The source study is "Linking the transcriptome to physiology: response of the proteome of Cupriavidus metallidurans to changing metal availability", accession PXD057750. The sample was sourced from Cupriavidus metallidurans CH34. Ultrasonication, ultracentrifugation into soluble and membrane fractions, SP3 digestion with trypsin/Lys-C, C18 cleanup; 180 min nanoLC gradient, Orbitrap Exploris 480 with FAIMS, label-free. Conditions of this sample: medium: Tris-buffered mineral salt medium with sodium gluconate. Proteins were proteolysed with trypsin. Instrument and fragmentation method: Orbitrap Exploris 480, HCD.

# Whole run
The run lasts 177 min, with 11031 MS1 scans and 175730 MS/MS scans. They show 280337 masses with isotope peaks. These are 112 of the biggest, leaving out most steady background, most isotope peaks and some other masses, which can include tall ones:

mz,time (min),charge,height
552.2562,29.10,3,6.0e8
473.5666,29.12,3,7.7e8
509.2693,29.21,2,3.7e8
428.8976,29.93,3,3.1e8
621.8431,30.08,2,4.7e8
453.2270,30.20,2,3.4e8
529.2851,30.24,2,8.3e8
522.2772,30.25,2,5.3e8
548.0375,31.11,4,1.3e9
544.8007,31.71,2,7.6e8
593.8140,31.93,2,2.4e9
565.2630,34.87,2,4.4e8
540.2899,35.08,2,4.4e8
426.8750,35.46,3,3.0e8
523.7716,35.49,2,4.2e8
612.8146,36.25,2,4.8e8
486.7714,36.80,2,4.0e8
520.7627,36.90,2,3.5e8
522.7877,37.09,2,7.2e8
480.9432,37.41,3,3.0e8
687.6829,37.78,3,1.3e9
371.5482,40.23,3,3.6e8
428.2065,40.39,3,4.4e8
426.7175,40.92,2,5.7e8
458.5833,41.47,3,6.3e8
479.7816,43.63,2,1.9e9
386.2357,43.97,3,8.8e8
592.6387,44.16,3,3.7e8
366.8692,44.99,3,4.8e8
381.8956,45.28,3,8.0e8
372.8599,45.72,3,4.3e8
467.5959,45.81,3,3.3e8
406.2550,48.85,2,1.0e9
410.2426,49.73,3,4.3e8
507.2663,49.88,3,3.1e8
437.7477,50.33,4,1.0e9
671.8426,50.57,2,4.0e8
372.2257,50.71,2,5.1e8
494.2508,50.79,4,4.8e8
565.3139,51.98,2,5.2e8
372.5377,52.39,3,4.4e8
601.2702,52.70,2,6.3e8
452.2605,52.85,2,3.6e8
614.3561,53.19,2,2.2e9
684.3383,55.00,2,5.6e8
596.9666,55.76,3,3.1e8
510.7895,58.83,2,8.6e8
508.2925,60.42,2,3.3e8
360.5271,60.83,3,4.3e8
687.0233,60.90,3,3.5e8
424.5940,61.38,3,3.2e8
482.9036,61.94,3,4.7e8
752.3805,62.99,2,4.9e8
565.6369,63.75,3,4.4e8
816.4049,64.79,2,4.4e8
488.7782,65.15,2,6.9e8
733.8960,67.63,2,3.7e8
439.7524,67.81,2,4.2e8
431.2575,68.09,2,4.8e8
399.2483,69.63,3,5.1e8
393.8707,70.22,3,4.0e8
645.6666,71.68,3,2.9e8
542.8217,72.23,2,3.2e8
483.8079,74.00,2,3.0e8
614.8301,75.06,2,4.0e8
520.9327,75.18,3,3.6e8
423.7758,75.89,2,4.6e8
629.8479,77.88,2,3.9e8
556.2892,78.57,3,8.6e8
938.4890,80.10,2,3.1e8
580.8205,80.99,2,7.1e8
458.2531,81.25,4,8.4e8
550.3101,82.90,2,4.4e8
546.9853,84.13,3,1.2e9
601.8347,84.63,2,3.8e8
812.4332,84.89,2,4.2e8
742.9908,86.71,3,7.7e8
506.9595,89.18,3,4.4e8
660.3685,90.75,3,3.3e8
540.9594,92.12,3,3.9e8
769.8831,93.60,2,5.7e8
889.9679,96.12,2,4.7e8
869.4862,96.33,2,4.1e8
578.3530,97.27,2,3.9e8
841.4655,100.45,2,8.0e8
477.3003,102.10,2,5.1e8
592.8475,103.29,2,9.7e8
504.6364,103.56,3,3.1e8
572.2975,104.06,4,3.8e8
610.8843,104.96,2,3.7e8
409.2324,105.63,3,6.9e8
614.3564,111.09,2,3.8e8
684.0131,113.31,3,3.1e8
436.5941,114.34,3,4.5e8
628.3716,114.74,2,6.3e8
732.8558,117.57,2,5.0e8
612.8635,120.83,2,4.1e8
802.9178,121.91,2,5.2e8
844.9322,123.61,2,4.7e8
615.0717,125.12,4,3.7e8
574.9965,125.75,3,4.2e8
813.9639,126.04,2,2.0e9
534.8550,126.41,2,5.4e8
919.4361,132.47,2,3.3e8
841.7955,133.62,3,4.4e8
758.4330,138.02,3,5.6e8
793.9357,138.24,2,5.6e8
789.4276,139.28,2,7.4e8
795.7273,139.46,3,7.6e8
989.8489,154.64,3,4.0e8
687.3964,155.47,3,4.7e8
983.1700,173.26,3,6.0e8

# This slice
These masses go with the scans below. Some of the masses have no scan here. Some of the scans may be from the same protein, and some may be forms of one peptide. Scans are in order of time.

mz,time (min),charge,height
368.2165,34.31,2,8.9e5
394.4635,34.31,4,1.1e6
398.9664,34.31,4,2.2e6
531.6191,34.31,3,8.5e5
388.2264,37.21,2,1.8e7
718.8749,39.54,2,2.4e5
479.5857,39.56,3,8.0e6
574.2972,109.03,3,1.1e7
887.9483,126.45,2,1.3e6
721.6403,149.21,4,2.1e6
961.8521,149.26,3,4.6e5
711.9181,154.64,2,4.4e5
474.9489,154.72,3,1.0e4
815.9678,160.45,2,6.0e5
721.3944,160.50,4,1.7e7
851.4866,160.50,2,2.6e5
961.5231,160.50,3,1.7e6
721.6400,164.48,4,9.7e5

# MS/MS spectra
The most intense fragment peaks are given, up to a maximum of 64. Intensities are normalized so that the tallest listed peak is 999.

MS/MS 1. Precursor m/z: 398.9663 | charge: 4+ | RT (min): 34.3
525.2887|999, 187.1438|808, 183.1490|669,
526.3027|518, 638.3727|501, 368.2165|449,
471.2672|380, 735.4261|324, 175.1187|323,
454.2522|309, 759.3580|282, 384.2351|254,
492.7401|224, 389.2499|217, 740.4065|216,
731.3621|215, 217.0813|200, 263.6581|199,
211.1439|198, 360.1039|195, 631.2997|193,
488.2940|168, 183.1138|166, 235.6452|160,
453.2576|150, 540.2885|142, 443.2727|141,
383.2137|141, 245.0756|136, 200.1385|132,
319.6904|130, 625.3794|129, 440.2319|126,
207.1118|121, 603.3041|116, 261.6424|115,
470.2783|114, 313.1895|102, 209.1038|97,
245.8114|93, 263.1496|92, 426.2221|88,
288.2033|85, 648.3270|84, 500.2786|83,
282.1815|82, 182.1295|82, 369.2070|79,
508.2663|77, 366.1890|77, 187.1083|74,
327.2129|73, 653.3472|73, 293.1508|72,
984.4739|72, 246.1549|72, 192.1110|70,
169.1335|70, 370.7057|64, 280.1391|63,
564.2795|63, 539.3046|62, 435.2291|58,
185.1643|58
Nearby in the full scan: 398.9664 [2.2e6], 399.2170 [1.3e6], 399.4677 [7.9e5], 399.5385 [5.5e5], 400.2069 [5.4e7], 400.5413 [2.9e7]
Peak annotations: 175.12 is y1 | 183.15 is internal PL-CO | 192.11 is y3++ | 209.10 is internal AH | 211.14 is internal PL | 245.81 is y7+++ | 246.15 is y2 | 263.15 is y5++ | 280.14 is internal AAH | 282.18 is internal PLA | 319.69 is y6++ | 327.21 is b3 | 366.19 is y3-NH3 | 368.22 is y7++ | 383.21 is y3 | 384.24 is b4 | 443.27 is a5 | 453.26 is b5-H2O | 454.25 is y4 | 471.27 is b5 | 508.27 is y5-NH3 | 525.29 is y5 | 603.30 is a6 | 631.30 is b6 | 638.37 is y6 | 731.36 is a7 | 735.43 is y7 | 759.36 is b7
Rank 1: RLGGSC[Carbamidomethyl]QVPLAAHAR
Estimated confidence: 99%
Competing matches: none
Source protein: Porphobilinogen deaminase (hemC, Q1LJQ4)

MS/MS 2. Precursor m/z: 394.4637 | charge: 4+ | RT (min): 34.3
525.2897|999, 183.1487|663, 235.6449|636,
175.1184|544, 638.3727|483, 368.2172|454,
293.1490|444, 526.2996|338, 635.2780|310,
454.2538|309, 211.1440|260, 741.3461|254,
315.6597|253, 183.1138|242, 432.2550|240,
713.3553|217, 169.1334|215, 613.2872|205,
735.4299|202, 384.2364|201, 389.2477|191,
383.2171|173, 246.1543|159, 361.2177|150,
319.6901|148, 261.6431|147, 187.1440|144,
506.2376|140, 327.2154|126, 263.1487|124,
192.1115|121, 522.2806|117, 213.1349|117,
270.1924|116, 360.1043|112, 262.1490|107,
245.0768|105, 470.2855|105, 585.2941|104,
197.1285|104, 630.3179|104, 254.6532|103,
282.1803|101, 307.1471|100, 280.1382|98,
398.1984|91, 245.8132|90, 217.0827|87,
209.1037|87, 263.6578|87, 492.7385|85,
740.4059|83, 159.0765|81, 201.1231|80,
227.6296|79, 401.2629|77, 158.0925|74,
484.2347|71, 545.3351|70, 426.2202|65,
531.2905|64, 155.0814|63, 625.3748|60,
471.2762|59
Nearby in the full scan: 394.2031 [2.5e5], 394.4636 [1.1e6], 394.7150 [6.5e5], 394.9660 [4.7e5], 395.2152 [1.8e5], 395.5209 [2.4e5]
Compared with scan 1, the neutral mass is about 18.01 Da lighter. Recurring here: that scan's y4, y5, y5++, y6, y6++, y7, y7++ and y7+++. Shifted by that mass: that scan's b6 to 613.29, b7 to 741.35.
Peak annotations: 158.09 is y1-NH3 | 169.13 is internal VP-CO | 175.12 is y1 | 183.15 is internal PL-CO | 192.11 is y3++ | 197.13 is internal VP | 209.10 is internal AH | 211.14 is internal PL | 227.63 is y4++ | 245.81 is y7+++ | 246.15 is y2 | 263.15 is y5++ | 270.19 is b2 | 280.14 is internal AAH | 282.18 is internal PLA | 307.15 is b6++ | 319.69 is y6++ | 327.22 is b3 | 368.22 is y7++ | 383.22 is y3 | 384.24 is b4 | 454.25 is y4 | 525.29 is y5 | 585.29 is a6 | 613.29 is b6 | 638.37 is y6 | 713.36 is a7 | 735.43 is y7 | 741.35 is b7
Rank 1: RLGGS[Dehydrated]C[Carbamidomethyl]QVPLAAHAR
Estimated confidence: 90%
Competing matches: none
Source protein: Porphobilinogen deaminase (hemC, Q1LJQ4)

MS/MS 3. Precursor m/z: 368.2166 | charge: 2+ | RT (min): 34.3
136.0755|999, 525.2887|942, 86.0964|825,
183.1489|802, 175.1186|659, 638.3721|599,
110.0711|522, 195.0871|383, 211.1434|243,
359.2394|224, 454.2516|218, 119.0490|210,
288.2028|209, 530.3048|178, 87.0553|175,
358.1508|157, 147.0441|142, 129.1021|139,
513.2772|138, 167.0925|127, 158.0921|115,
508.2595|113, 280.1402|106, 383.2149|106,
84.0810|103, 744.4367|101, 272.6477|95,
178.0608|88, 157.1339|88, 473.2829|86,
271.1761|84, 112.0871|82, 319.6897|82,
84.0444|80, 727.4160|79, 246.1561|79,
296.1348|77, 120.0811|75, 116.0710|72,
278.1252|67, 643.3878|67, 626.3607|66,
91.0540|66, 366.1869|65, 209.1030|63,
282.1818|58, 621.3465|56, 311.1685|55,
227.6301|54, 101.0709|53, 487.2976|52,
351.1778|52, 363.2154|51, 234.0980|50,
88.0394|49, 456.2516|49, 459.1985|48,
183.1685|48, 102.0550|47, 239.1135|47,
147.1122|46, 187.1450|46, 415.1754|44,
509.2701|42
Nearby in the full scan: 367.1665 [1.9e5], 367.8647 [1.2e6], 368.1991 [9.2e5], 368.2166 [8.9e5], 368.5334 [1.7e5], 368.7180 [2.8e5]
Against scan 1, this peptide measures about 857.42 Da lighter. The two peak together, so the shorter may have broken off the longer in the ion source. Shared peaks include scan 1's y1, y2, y3, y4, y5, y6 and y6++.
Peak annotations: 86.10 is immonium L/I | 110.07 is immonium H | 112.09 is immonium R-NH3 | 158.09 is y1-NH3 | 175.12 is y1 | 183.15 is a2 | 209.10 is internal AH | 211.14 is b2 | 227.63 is y4++ | 246.16 is y2 | 280.14 is internal AAH | 282.18 is b3 | 319.69 is y6++ | 351.18 is internal AAHA | 366.19 is y3-NH3 | 383.21 is y3 | 454.25 is y4 | 508.26 is y5-NH3 | 525.29 is y5 | 621.35 is y6-NH3 | 638.37 is y6
Rank 1: PLAAHAR
Estimated confidence: 99%
Competing matches: none
Source protein: Porphobilinogen deaminase (hemC, Q1LJQ4)

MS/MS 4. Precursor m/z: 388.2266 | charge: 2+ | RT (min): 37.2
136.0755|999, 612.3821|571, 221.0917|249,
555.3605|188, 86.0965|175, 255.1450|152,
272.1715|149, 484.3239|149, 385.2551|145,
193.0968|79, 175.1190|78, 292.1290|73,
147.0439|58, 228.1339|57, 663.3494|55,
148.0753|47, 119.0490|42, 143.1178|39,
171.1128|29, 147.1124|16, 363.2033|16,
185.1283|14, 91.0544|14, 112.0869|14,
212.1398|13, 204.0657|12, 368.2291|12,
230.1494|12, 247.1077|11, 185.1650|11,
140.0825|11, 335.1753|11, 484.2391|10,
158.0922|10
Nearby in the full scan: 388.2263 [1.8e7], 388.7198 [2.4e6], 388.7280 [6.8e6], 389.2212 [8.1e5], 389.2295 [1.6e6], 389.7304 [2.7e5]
Peak annotations: none made
Rank 1: no peptide assigned

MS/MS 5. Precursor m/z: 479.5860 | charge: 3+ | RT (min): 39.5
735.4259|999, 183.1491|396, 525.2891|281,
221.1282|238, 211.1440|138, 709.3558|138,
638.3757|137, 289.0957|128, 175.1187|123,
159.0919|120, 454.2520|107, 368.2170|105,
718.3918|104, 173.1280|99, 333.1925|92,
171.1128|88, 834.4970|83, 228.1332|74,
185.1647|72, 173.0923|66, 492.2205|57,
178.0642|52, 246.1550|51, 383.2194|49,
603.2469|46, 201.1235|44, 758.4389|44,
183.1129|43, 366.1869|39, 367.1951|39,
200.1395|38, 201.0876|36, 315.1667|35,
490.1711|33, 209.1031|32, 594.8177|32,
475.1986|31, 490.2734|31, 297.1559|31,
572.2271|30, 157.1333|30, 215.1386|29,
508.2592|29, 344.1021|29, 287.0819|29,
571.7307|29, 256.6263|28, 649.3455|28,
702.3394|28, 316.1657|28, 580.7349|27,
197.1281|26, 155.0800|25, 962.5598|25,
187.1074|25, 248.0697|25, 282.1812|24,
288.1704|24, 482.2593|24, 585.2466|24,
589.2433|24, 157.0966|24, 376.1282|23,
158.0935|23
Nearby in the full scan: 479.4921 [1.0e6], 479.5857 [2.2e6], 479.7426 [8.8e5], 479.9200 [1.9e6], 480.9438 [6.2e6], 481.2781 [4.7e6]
Against scan 1, the neutral mass is about 156.10 Da lighter. Recurring here: scan 1's y1, y2, y3, y4, y5, y6, y7 and y7++. Shifted by that mass: that scan's b3 to 171.11 (b2 here), b4 to 228.13 (b3 here), b5 to 315.17 (b4 here), b6 to 475.20 (b5 here), b7 to 603.25 (b6 here).
Peak annotations: 158.09 is y1-NH3 | 171.11 is b2 | 175.12 is y1 | 183.15 is internal PL-CO | 197.13 is internal VP | 200.14 is a3 | 209.10 is internal AH | 211.14 is internal PL | 228.13 is b3 | 246.16 is y2 | 248.07 is internal SC[Carbamidomethyl] | 282.18 is internal PLA | 289.10 is internal C[Carbamidomethyl]Q | 297.16 is b4-H2O | 315.17 is b4 | 366.19 is y3-NH3 | 368.22 is y7++ | 376.13 is internal SC[Carbamidomethyl]Q | 383.22 is y3 | 454.25 is y4 | 475.20 is b5 | 508.26 is y5-NH3 | 525.29 is y5 | 585.25 is b6-H2O | 603.25 is b6 | 638.38 is y6 | 718.39 is y7-NH3 | 735.43 is y7 | 834.50 is y8 | 962.56 is y9
Rank 1: LGGSC[Carbamidomethyl]QVPLAAHAR
Estimated confidence: 99%
Competing matches: none
Source protein: Porphobilinogen deaminase (hemC, Q1LJQ4)

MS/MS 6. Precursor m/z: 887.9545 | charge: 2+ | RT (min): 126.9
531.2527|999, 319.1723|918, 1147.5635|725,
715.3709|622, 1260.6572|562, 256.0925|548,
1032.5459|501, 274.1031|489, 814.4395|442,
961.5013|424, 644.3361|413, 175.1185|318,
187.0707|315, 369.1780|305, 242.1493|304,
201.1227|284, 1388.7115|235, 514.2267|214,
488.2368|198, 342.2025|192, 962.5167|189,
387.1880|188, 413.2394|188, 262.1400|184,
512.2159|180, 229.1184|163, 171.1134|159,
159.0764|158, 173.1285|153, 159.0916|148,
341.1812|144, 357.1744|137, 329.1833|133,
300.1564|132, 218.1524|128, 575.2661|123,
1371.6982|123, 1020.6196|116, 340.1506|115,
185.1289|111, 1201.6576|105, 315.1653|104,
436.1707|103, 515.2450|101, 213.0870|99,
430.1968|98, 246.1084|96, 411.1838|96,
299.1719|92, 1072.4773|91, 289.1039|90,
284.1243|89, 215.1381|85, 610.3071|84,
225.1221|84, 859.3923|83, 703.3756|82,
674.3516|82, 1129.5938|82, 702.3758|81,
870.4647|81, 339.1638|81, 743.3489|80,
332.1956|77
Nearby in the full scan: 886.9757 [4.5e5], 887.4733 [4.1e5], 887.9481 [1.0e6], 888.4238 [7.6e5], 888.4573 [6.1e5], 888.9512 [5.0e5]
Peak annotations: 159.08 is a2 | 171.11 is internal VA | 173.13 is internal SL-CO | 175.12 is y1 | 185.13 is internal AL | 187.07 is b2 | 201.12 is internal SL | 213.09 is internal PD | 229.12 is internal LD | 242.15 is internal LQ | 246.11 is a3 | 256.09 is b3-H2O | 274.10 is b3 | 300.16 is internal LDA | 319.17 is y3 | 329.18 is internal SLQ | 357.17 is internal QLD | 369.18 is b4-H2O | 387.19 is b4 | 514.23 is y5-NH3 | 515.25 is b5 | 531.25 is y5 | 644.34 is y6 | 715.37 is y7 | 743.35 is b7 | 814.44 is y8 | 961.50 is y9 | 1032.55 is y10 | 1147.56 is y11 | 1260.66 is y12 | 1371.70 is y13-NH3 | 1388.71 is y13
Rank 1: DASLQLDAFVALPDGSR
Estimated confidence: 99%
Competing matches: none
Source protein: Porphobilinogen deaminase (hemC, Q1LJQ4)

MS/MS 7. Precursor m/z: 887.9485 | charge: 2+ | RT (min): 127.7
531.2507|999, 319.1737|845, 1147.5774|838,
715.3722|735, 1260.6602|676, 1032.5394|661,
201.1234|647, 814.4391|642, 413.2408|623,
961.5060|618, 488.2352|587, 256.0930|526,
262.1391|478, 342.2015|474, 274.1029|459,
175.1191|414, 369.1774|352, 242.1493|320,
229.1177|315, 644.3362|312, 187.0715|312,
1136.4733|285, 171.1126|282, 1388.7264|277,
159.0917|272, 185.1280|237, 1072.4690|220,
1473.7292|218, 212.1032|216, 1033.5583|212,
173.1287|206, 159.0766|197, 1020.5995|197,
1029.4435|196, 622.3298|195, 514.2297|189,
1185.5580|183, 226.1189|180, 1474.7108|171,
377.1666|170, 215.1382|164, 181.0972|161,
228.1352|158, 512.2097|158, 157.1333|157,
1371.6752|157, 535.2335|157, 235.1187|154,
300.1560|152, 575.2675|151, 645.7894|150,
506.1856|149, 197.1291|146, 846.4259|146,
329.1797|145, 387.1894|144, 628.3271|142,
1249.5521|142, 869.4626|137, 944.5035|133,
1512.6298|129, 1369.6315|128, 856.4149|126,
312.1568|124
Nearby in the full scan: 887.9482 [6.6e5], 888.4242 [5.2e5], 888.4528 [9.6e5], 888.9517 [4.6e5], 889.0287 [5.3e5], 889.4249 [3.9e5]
Same precursor as scan 6. Recurring here: scan 6's y6, y7, y8, y9, y10, y11, y12 and y13.
Peak annotations: 157.13 is internal AL-CO | 159.08 is a2 | 171.11 is internal VA | 173.13 is internal SL-CO | 175.12 is y1 | 185.13 is internal AL | 187.07 is b2 | 201.12 is internal SL | 229.12 is internal LD | 242.15 is internal LQ | 256.09 is b3-H2O | 274.10 is b3 | 300.16 is internal LDA | 319.17 is y3 | 329.18 is internal SLQ | 369.18 is b4-H2O | 387.19 is b4 | 514.23 is y5-NH3 | 531.25 is y5 | 622.33 is y12-NH3++ | 628.33 is b6 | 644.34 is y6 | 715.37 is y7 | 814.44 is y8 | 961.51 is y9 | 1032.54 is y10 | 1147.58 is y11 | 1260.66 is y12 | 1371.68 is y13-NH3 | 1388.73 is y13
Rank 1: DASLQLDAFVALPDGSR
Estimated confidence: 99%
Competing matches: none
Source protein: Porphobilinogen deaminase (hemC, Q1LJQ4)

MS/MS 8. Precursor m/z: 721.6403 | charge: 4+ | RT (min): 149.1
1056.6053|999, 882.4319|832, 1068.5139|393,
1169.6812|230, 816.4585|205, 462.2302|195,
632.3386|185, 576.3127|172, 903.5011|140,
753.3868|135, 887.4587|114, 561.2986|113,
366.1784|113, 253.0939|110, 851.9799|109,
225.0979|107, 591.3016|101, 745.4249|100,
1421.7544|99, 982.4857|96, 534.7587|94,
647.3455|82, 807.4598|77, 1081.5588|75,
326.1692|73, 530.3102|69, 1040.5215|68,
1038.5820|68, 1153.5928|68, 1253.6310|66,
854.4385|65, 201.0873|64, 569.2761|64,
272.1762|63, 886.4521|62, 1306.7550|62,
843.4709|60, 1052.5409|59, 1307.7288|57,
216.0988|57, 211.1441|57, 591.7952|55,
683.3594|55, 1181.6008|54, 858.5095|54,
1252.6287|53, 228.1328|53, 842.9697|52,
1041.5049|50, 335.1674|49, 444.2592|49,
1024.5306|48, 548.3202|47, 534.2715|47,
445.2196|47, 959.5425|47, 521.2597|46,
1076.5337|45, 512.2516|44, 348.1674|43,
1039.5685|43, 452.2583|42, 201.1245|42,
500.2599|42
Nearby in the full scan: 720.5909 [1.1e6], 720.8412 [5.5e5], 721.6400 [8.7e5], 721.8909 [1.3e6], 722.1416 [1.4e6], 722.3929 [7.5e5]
Peak annotations: 201.09 is internal AE | 211.14 is internal PL | 225.10 is internal N[Deamidated]H-CO | 253.09 is internal N[Deamidated]H | 326.17 is internal PLN[Deamidated] | 366.18 is internal LN[Deamidated]H | 462.23 is y4 | 534.76 is b9++ | 561.30 is y5 | 569.28 is b5 | 576.31 is internal PLN[Deamidated]HL | 591.30 is b10++ | 632.34 is y6 | 745.42 is y7 | 753.39 is b7 | 807.46 is y15-H2O++ | 816.46 is y15++ | 842.97 is y16-H2O++ | 843.47 is y16-NH3++ | 851.98 is y16++ | 854.44 is a8 | 858.51 is y8 | 882.43 is b8 | 959.54 is y9 | 1038.58 is y10-H2O | 1039.57 is y10-NH3 | 1040.52 is a9 | 1056.61 is y10 | 1068.51 is b9 | 1153.59 is b21-NH3++ | 1169.68 is y11 | 1181.60 is b10 | 1252.63 is b11 | 1253.63 is b11 13C | 1306.76 is y12 | 1421.75 is y13
Rank 1: ADRPELAEWLAPLN[Deamidated]HLPTLLAVSAER
Estimated confidence: 90%
Competing matches: none
Source protein: Porphobilinogen deaminase (hemC, Q1LJQ4)

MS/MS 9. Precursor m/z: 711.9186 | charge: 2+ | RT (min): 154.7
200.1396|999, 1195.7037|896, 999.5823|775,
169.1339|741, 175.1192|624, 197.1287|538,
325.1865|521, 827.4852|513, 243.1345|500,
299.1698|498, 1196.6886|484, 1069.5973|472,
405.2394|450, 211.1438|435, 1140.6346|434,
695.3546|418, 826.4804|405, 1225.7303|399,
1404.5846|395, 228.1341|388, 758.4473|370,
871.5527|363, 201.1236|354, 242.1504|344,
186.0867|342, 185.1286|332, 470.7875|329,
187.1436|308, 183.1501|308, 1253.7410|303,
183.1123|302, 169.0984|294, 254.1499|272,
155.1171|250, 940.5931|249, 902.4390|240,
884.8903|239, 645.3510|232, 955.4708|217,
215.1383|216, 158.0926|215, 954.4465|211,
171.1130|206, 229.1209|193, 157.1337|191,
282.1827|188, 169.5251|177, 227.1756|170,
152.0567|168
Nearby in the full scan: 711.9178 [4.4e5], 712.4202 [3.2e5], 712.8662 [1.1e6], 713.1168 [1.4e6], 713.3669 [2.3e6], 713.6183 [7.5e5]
Peak annotations: 158.09 is y1-NH3 | 175.12 is y1 | 200.14 is a2 | 228.13 is b2 | 325.19 is b3 | 645.35 is y5 | 758.45 is y6 | 999.58 is y8 | 1195.70 is y10
Rank 1: NLPVQLLEELVR
Estimated confidence: 90%
Competing matches: none
Source protein: Tfp pilus assembly protein PilN (pilN, Q1LI83)

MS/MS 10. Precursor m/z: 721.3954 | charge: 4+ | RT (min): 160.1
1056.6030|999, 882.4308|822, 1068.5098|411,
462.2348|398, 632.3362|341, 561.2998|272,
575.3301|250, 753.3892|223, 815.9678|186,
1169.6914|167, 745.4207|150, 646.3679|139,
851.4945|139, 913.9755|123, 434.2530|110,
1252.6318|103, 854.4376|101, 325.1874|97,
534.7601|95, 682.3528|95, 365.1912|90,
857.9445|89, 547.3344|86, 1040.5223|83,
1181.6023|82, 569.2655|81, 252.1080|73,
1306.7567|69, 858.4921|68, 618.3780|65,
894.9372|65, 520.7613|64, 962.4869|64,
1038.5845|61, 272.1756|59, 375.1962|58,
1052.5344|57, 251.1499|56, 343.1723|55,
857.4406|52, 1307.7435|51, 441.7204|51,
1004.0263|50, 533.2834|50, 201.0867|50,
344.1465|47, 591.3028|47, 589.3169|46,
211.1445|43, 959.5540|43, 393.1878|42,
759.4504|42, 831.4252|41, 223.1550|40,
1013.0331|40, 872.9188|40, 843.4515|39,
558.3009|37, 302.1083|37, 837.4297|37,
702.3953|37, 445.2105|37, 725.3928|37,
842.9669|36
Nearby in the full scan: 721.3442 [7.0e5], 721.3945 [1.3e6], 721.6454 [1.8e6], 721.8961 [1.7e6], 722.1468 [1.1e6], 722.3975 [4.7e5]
Relative to scan 8, the neutral mass is about 0.98 Da lighter. Recurring here: that scan's y4, y5, y6, y7, y9, y10, y11 and y12. Shifted by that mass, divided by the ion's charge: scan 8's y15++ to 815.97, y16++ to 851.49.
Peak annotations: 201.09 is internal AE | 211.14 is internal PL | 223.16 is internal HL-CO | 251.15 is internal HL | 252.11 is internal NH | 325.19 is internal PLN | 343.17 is b3 | 365.19 is internal LNH | 375.20 is y3 | 441.72 is b8++ | 462.23 is y4 | 534.76 is b9++ | 561.30 is y5 | 569.27 is b5 | 575.33 is internal PLNHL | 591.30 is b10++ | 632.34 is y6 | 682.35 is b6 | 725.39 is a7 | 745.42 is y7 | 753.39 is b7 | 815.97 is y15++ | 842.97 is y16-NH3++ | 851.49 is y16++ | 854.44 is a8 | 857.44 is b15++ | 857.94 is b15++ 13C | 882.43 is b8 | 913.98 is b16++ | 959.55 is y9 | 1004.03 is b18-H2O++ | 1013.03 is b18++ | 1040.52 is a9 | 1056.60 is y10 | 1068.51 is b9 | 1169.69 is y11 | 1181.60 is b10 | 1252.63 is b11 | 1306.76 is y12
Rank 1: ADRPELAEWLAPLNHLPTLLAVSAER
Estimated confidence: 99%
Competing matches: none
Source protein: Porphobilinogen deaminase (hemC, Q1LJQ4)

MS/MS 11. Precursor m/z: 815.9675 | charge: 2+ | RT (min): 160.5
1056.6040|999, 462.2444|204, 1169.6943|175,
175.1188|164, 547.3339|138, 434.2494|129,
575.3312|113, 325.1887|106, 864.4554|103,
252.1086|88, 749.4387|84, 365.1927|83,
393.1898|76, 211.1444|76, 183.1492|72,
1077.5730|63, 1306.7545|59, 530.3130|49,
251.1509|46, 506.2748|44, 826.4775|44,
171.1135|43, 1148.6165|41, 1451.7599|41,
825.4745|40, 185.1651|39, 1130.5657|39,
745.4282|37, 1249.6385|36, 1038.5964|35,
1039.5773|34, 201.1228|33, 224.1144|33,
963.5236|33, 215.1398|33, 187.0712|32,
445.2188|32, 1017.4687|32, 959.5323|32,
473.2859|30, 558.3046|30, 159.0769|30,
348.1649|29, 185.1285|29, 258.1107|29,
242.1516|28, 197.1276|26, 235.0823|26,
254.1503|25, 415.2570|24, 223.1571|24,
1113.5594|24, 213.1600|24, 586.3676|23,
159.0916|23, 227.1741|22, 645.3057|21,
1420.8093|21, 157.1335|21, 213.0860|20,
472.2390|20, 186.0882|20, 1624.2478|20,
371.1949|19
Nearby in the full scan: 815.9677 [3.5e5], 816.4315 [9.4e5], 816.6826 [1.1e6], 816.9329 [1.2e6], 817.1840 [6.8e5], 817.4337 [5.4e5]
Relative to scan 10, the neutral mass is about 1251.63 Da lighter. The peaks in common include that scan's y7, y10 and y12.
Peak annotations: 157.13 is internal LA-CO | 159.08 is internal SA | 171.11 is internal AV | 175.12 is y1 | 183.15 is a2 | 185.13 is internal LA | 197.13 is internal TL-H2O | 211.14 is b2 | 215.14 is internal TL | 223.16 is internal HL-CO | 224.11 is internal NH-CO | 227.17 is internal LL | 251.15 is internal HL | 252.11 is internal NH | 325.19 is b3 | 365.19 is internal LNH | 434.25 is a4 | 445.22 is b4-NH3 | 462.24 is b4 | 547.33 is a5 | 558.30 is b5-NH3 | 575.33 is b5 | 745.43 is y7 | 1038.60 is y10-H2O | 1039.58 is y10-NH3 | 1056.60 is y10 | 1169.69 is b11 | 1306.75 is y12 | 1420.81 is y13
Rank 1: PLNHLPTLLAVSAER
Estimated confidence: 99%
Competing matches: none
Source protein: Porphobilinogen deaminase (hemC, Q1LJQ4)

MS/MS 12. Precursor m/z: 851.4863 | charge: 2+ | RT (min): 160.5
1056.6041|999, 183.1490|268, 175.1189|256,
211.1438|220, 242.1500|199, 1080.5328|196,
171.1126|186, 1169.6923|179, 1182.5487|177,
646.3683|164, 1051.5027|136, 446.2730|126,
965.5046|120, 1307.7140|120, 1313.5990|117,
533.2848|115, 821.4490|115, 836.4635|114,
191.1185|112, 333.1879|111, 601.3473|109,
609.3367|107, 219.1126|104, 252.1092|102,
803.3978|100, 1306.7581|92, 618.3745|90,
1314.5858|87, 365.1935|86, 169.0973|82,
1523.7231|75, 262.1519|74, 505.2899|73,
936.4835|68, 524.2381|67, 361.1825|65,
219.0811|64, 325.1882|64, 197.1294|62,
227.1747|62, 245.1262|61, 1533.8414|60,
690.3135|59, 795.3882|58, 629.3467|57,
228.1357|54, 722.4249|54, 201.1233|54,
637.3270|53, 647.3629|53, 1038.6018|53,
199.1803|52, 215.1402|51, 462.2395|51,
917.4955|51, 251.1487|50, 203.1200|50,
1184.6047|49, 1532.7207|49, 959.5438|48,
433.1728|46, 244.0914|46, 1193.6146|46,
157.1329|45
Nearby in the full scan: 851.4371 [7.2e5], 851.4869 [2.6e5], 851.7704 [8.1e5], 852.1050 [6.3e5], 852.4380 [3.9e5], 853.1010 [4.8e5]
Against scan 11, this peptide measures about 71.04 Da heavier. Recurring here: that scan's y1, y10 and y12. Shifted by that mass: that scan's b4 to 533.28 (b5 here), b5 to 646.37 (b6 here).
Peak annotations: 169.10 is b2 | 175.12 is y1 | 325.19 is internal PLN | 365.19 is internal LNH | 505.29 is a5 | 533.28 is b5 | 618.37 is a6 | 629.35 is b6-NH3 | 646.37 is b6 | 959.54 is y9 | 1038.60 is y10-H2O | 1056.60 is y10 | 1169.69 is y11 | 1306.76 is y12
Rank 1: APLNHLPTLLAVSAER
Estimated confidence: 90%
Competing matches: none
Source protein: Porphobilinogen deaminase (hemC, Q1LJQ4)

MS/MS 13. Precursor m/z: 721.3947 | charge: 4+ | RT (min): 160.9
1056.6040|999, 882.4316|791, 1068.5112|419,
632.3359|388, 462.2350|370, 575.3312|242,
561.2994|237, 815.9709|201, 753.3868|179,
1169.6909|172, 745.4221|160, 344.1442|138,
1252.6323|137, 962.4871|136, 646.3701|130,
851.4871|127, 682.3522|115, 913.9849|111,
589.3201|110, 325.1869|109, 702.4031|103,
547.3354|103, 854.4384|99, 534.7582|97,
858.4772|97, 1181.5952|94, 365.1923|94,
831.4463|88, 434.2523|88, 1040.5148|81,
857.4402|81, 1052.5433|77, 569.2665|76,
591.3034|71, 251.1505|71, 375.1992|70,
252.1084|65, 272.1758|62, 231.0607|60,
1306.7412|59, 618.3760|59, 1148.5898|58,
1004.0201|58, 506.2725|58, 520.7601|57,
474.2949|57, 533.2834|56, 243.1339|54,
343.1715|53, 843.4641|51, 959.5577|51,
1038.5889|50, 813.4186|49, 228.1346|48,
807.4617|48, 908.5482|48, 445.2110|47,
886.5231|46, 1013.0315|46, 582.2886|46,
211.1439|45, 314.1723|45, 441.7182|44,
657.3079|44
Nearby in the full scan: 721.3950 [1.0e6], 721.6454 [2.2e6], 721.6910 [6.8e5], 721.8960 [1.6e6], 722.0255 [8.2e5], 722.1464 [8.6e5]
The same precursor as scan 10. The peaks in common include scan 10's y6, y7, y9, y10, y11, y12, y15++ and y16++.
Peak annotations: 211.14 is internal PL | 228.13 is internal LN | 243.13 is internal EL | 251.15 is internal HL | 252.11 is internal NH | 314.17 is internal ELA | 325.19 is internal PLN | 343.17 is b3 | 365.19 is internal LNH | 375.20 is y3 | 441.72 is b8++ | 462.24 is y4 | 534.76 is b9++ | 561.30 is y5 | 569.27 is b5 | 575.33 is internal PLNHL | 591.30 is b10++ | 632.34 is y6 | 682.35 is b6 | 745.42 is y7 | 753.39 is b7 | 807.46 is y15-NH3++ | 815.97 is y15++ | 851.49 is y16++ | 854.44 is a8 | 857.44 is b15++ | 882.43 is b8 | 913.98 is b16++ | 959.56 is y9 | 1004.02 is b18-H2O++ | 1013.03 is b18++ | 1038.59 is y10-H2O | 1040.51 is a9 | 1056.60 is y10 | 1068.51 is b9 | 1169.69 is y11 | 1181.60 is b10 | 1252.63 is b11 | 1306.74 is y12
Rank 1: ADRPELAEWLAPLNHLPTLLAVSAER
Estimated confidence: 99%
Competing matches: none
Source protein: Porphobilinogen deaminase (hemC, Q1LJQ4)

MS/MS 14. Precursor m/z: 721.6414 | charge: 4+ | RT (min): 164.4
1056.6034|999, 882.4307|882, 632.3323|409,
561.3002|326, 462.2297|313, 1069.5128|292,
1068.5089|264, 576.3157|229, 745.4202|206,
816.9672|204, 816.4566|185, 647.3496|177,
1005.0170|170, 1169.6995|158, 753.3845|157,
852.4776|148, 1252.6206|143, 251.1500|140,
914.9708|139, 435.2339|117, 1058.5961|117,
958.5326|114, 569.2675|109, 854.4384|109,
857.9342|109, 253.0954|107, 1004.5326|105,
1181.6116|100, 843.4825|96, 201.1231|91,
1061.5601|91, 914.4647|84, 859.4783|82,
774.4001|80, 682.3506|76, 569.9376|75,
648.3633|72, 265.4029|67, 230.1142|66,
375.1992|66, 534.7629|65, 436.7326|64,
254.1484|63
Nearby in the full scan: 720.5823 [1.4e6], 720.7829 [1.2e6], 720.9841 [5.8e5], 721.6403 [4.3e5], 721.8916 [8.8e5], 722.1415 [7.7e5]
The same precursor as scan 8, but 15 min later. The peaks in common include that scan's b11, y4, y5, y6, y7, y10, y11 and y15++.
Peak annotations: 251.15 is internal HL | 375.20 is y3 | 462.23 is y4 | 534.76 is b9++ | 561.30 is y5 | 569.27 is b5 | 576.32 is internal PLN[Deamidated]HL | 632.33 is y6 | 682.35 is b6 | 745.42 is y7 | 753.38 is b7 | 816.46 is y15++ | 854.44 is a8 | 857.93 is b15++ | 882.43 is b8 | 914.46 is b16++ | 914.97 is b16++ 13C | 1004.53 is b18-H2O++ | 1005.02 is b18-NH3++ | 1056.60 is y10 | 1061.56 is b19-NH3++ | 1068.51 is b9 | 1069.51 is b9 13C | 1169.70 is y11 | 1181.61 is b10 | 1252.62 is b11
Rank 1: ADRPELAEWLAPLN[Deamidated]HLPTLLAVSAER
Estimated confidence: 90%
Competing matches: none
Source protein: Porphobilinogen deaminase (hemC, Q1LJQ4)

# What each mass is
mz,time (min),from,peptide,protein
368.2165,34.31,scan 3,PLAAHAR,hemC
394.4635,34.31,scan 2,RLGGS[Dehydrated]C[Carbamidomethyl]QVPLAAHAR,hemC
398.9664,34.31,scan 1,RLGGSC[Carbamidomethyl]QVPLAAHAR,hemC
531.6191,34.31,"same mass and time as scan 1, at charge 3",RLGGSC[Carbamidomethyl]QVPLAAHAR,hemC
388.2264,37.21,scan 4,no label,-
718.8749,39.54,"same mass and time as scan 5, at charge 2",LGGSC[Carbamidomethyl]QVPLAAHAR,hemC
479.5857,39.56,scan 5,LGGSC[Carbamidomethyl]QVPLAAHAR,hemC
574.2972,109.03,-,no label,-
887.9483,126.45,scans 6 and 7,DASLQLDAFVALPDGSR,hemC
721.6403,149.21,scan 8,ADRPELAEWLAPLN[Deamidated]HLPTLLAVSAER,hemC
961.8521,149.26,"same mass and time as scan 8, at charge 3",ADRPELAEWLAPLN[Deamidated]HLPTLLAVSAER,hemC
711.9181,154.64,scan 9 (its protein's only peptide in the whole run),NLPVQLLEELVR,pilN (rests on one peptide)
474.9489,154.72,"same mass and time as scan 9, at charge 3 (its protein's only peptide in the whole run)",NLPVQLLEELVR,pilN (rests on one peptide)
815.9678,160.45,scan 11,PLNHLPTLLAVSAER,hemC
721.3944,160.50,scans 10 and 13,ADRPELAEWLAPLNHLPTLLAVSAER,hemC
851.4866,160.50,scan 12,APLNHLPTLLAVSAER,hemC
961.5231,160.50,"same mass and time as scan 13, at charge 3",ADRPELAEWLAPLNHLPTLLAVSAER,hemC
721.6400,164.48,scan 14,ADRPELAEWLAPLN[Deamidated]HLPTLLAVSAER,hemC

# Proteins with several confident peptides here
- Scans 1, 2, 3, 5, 6, 7, 8, 10, 11, 12, 13 and 14: 7 peptides of Porphobilinogen deaminase (hemC, Q1LJQ4). These scans cover residues 223-248, 253-267 and 270-286 of its 334 residues.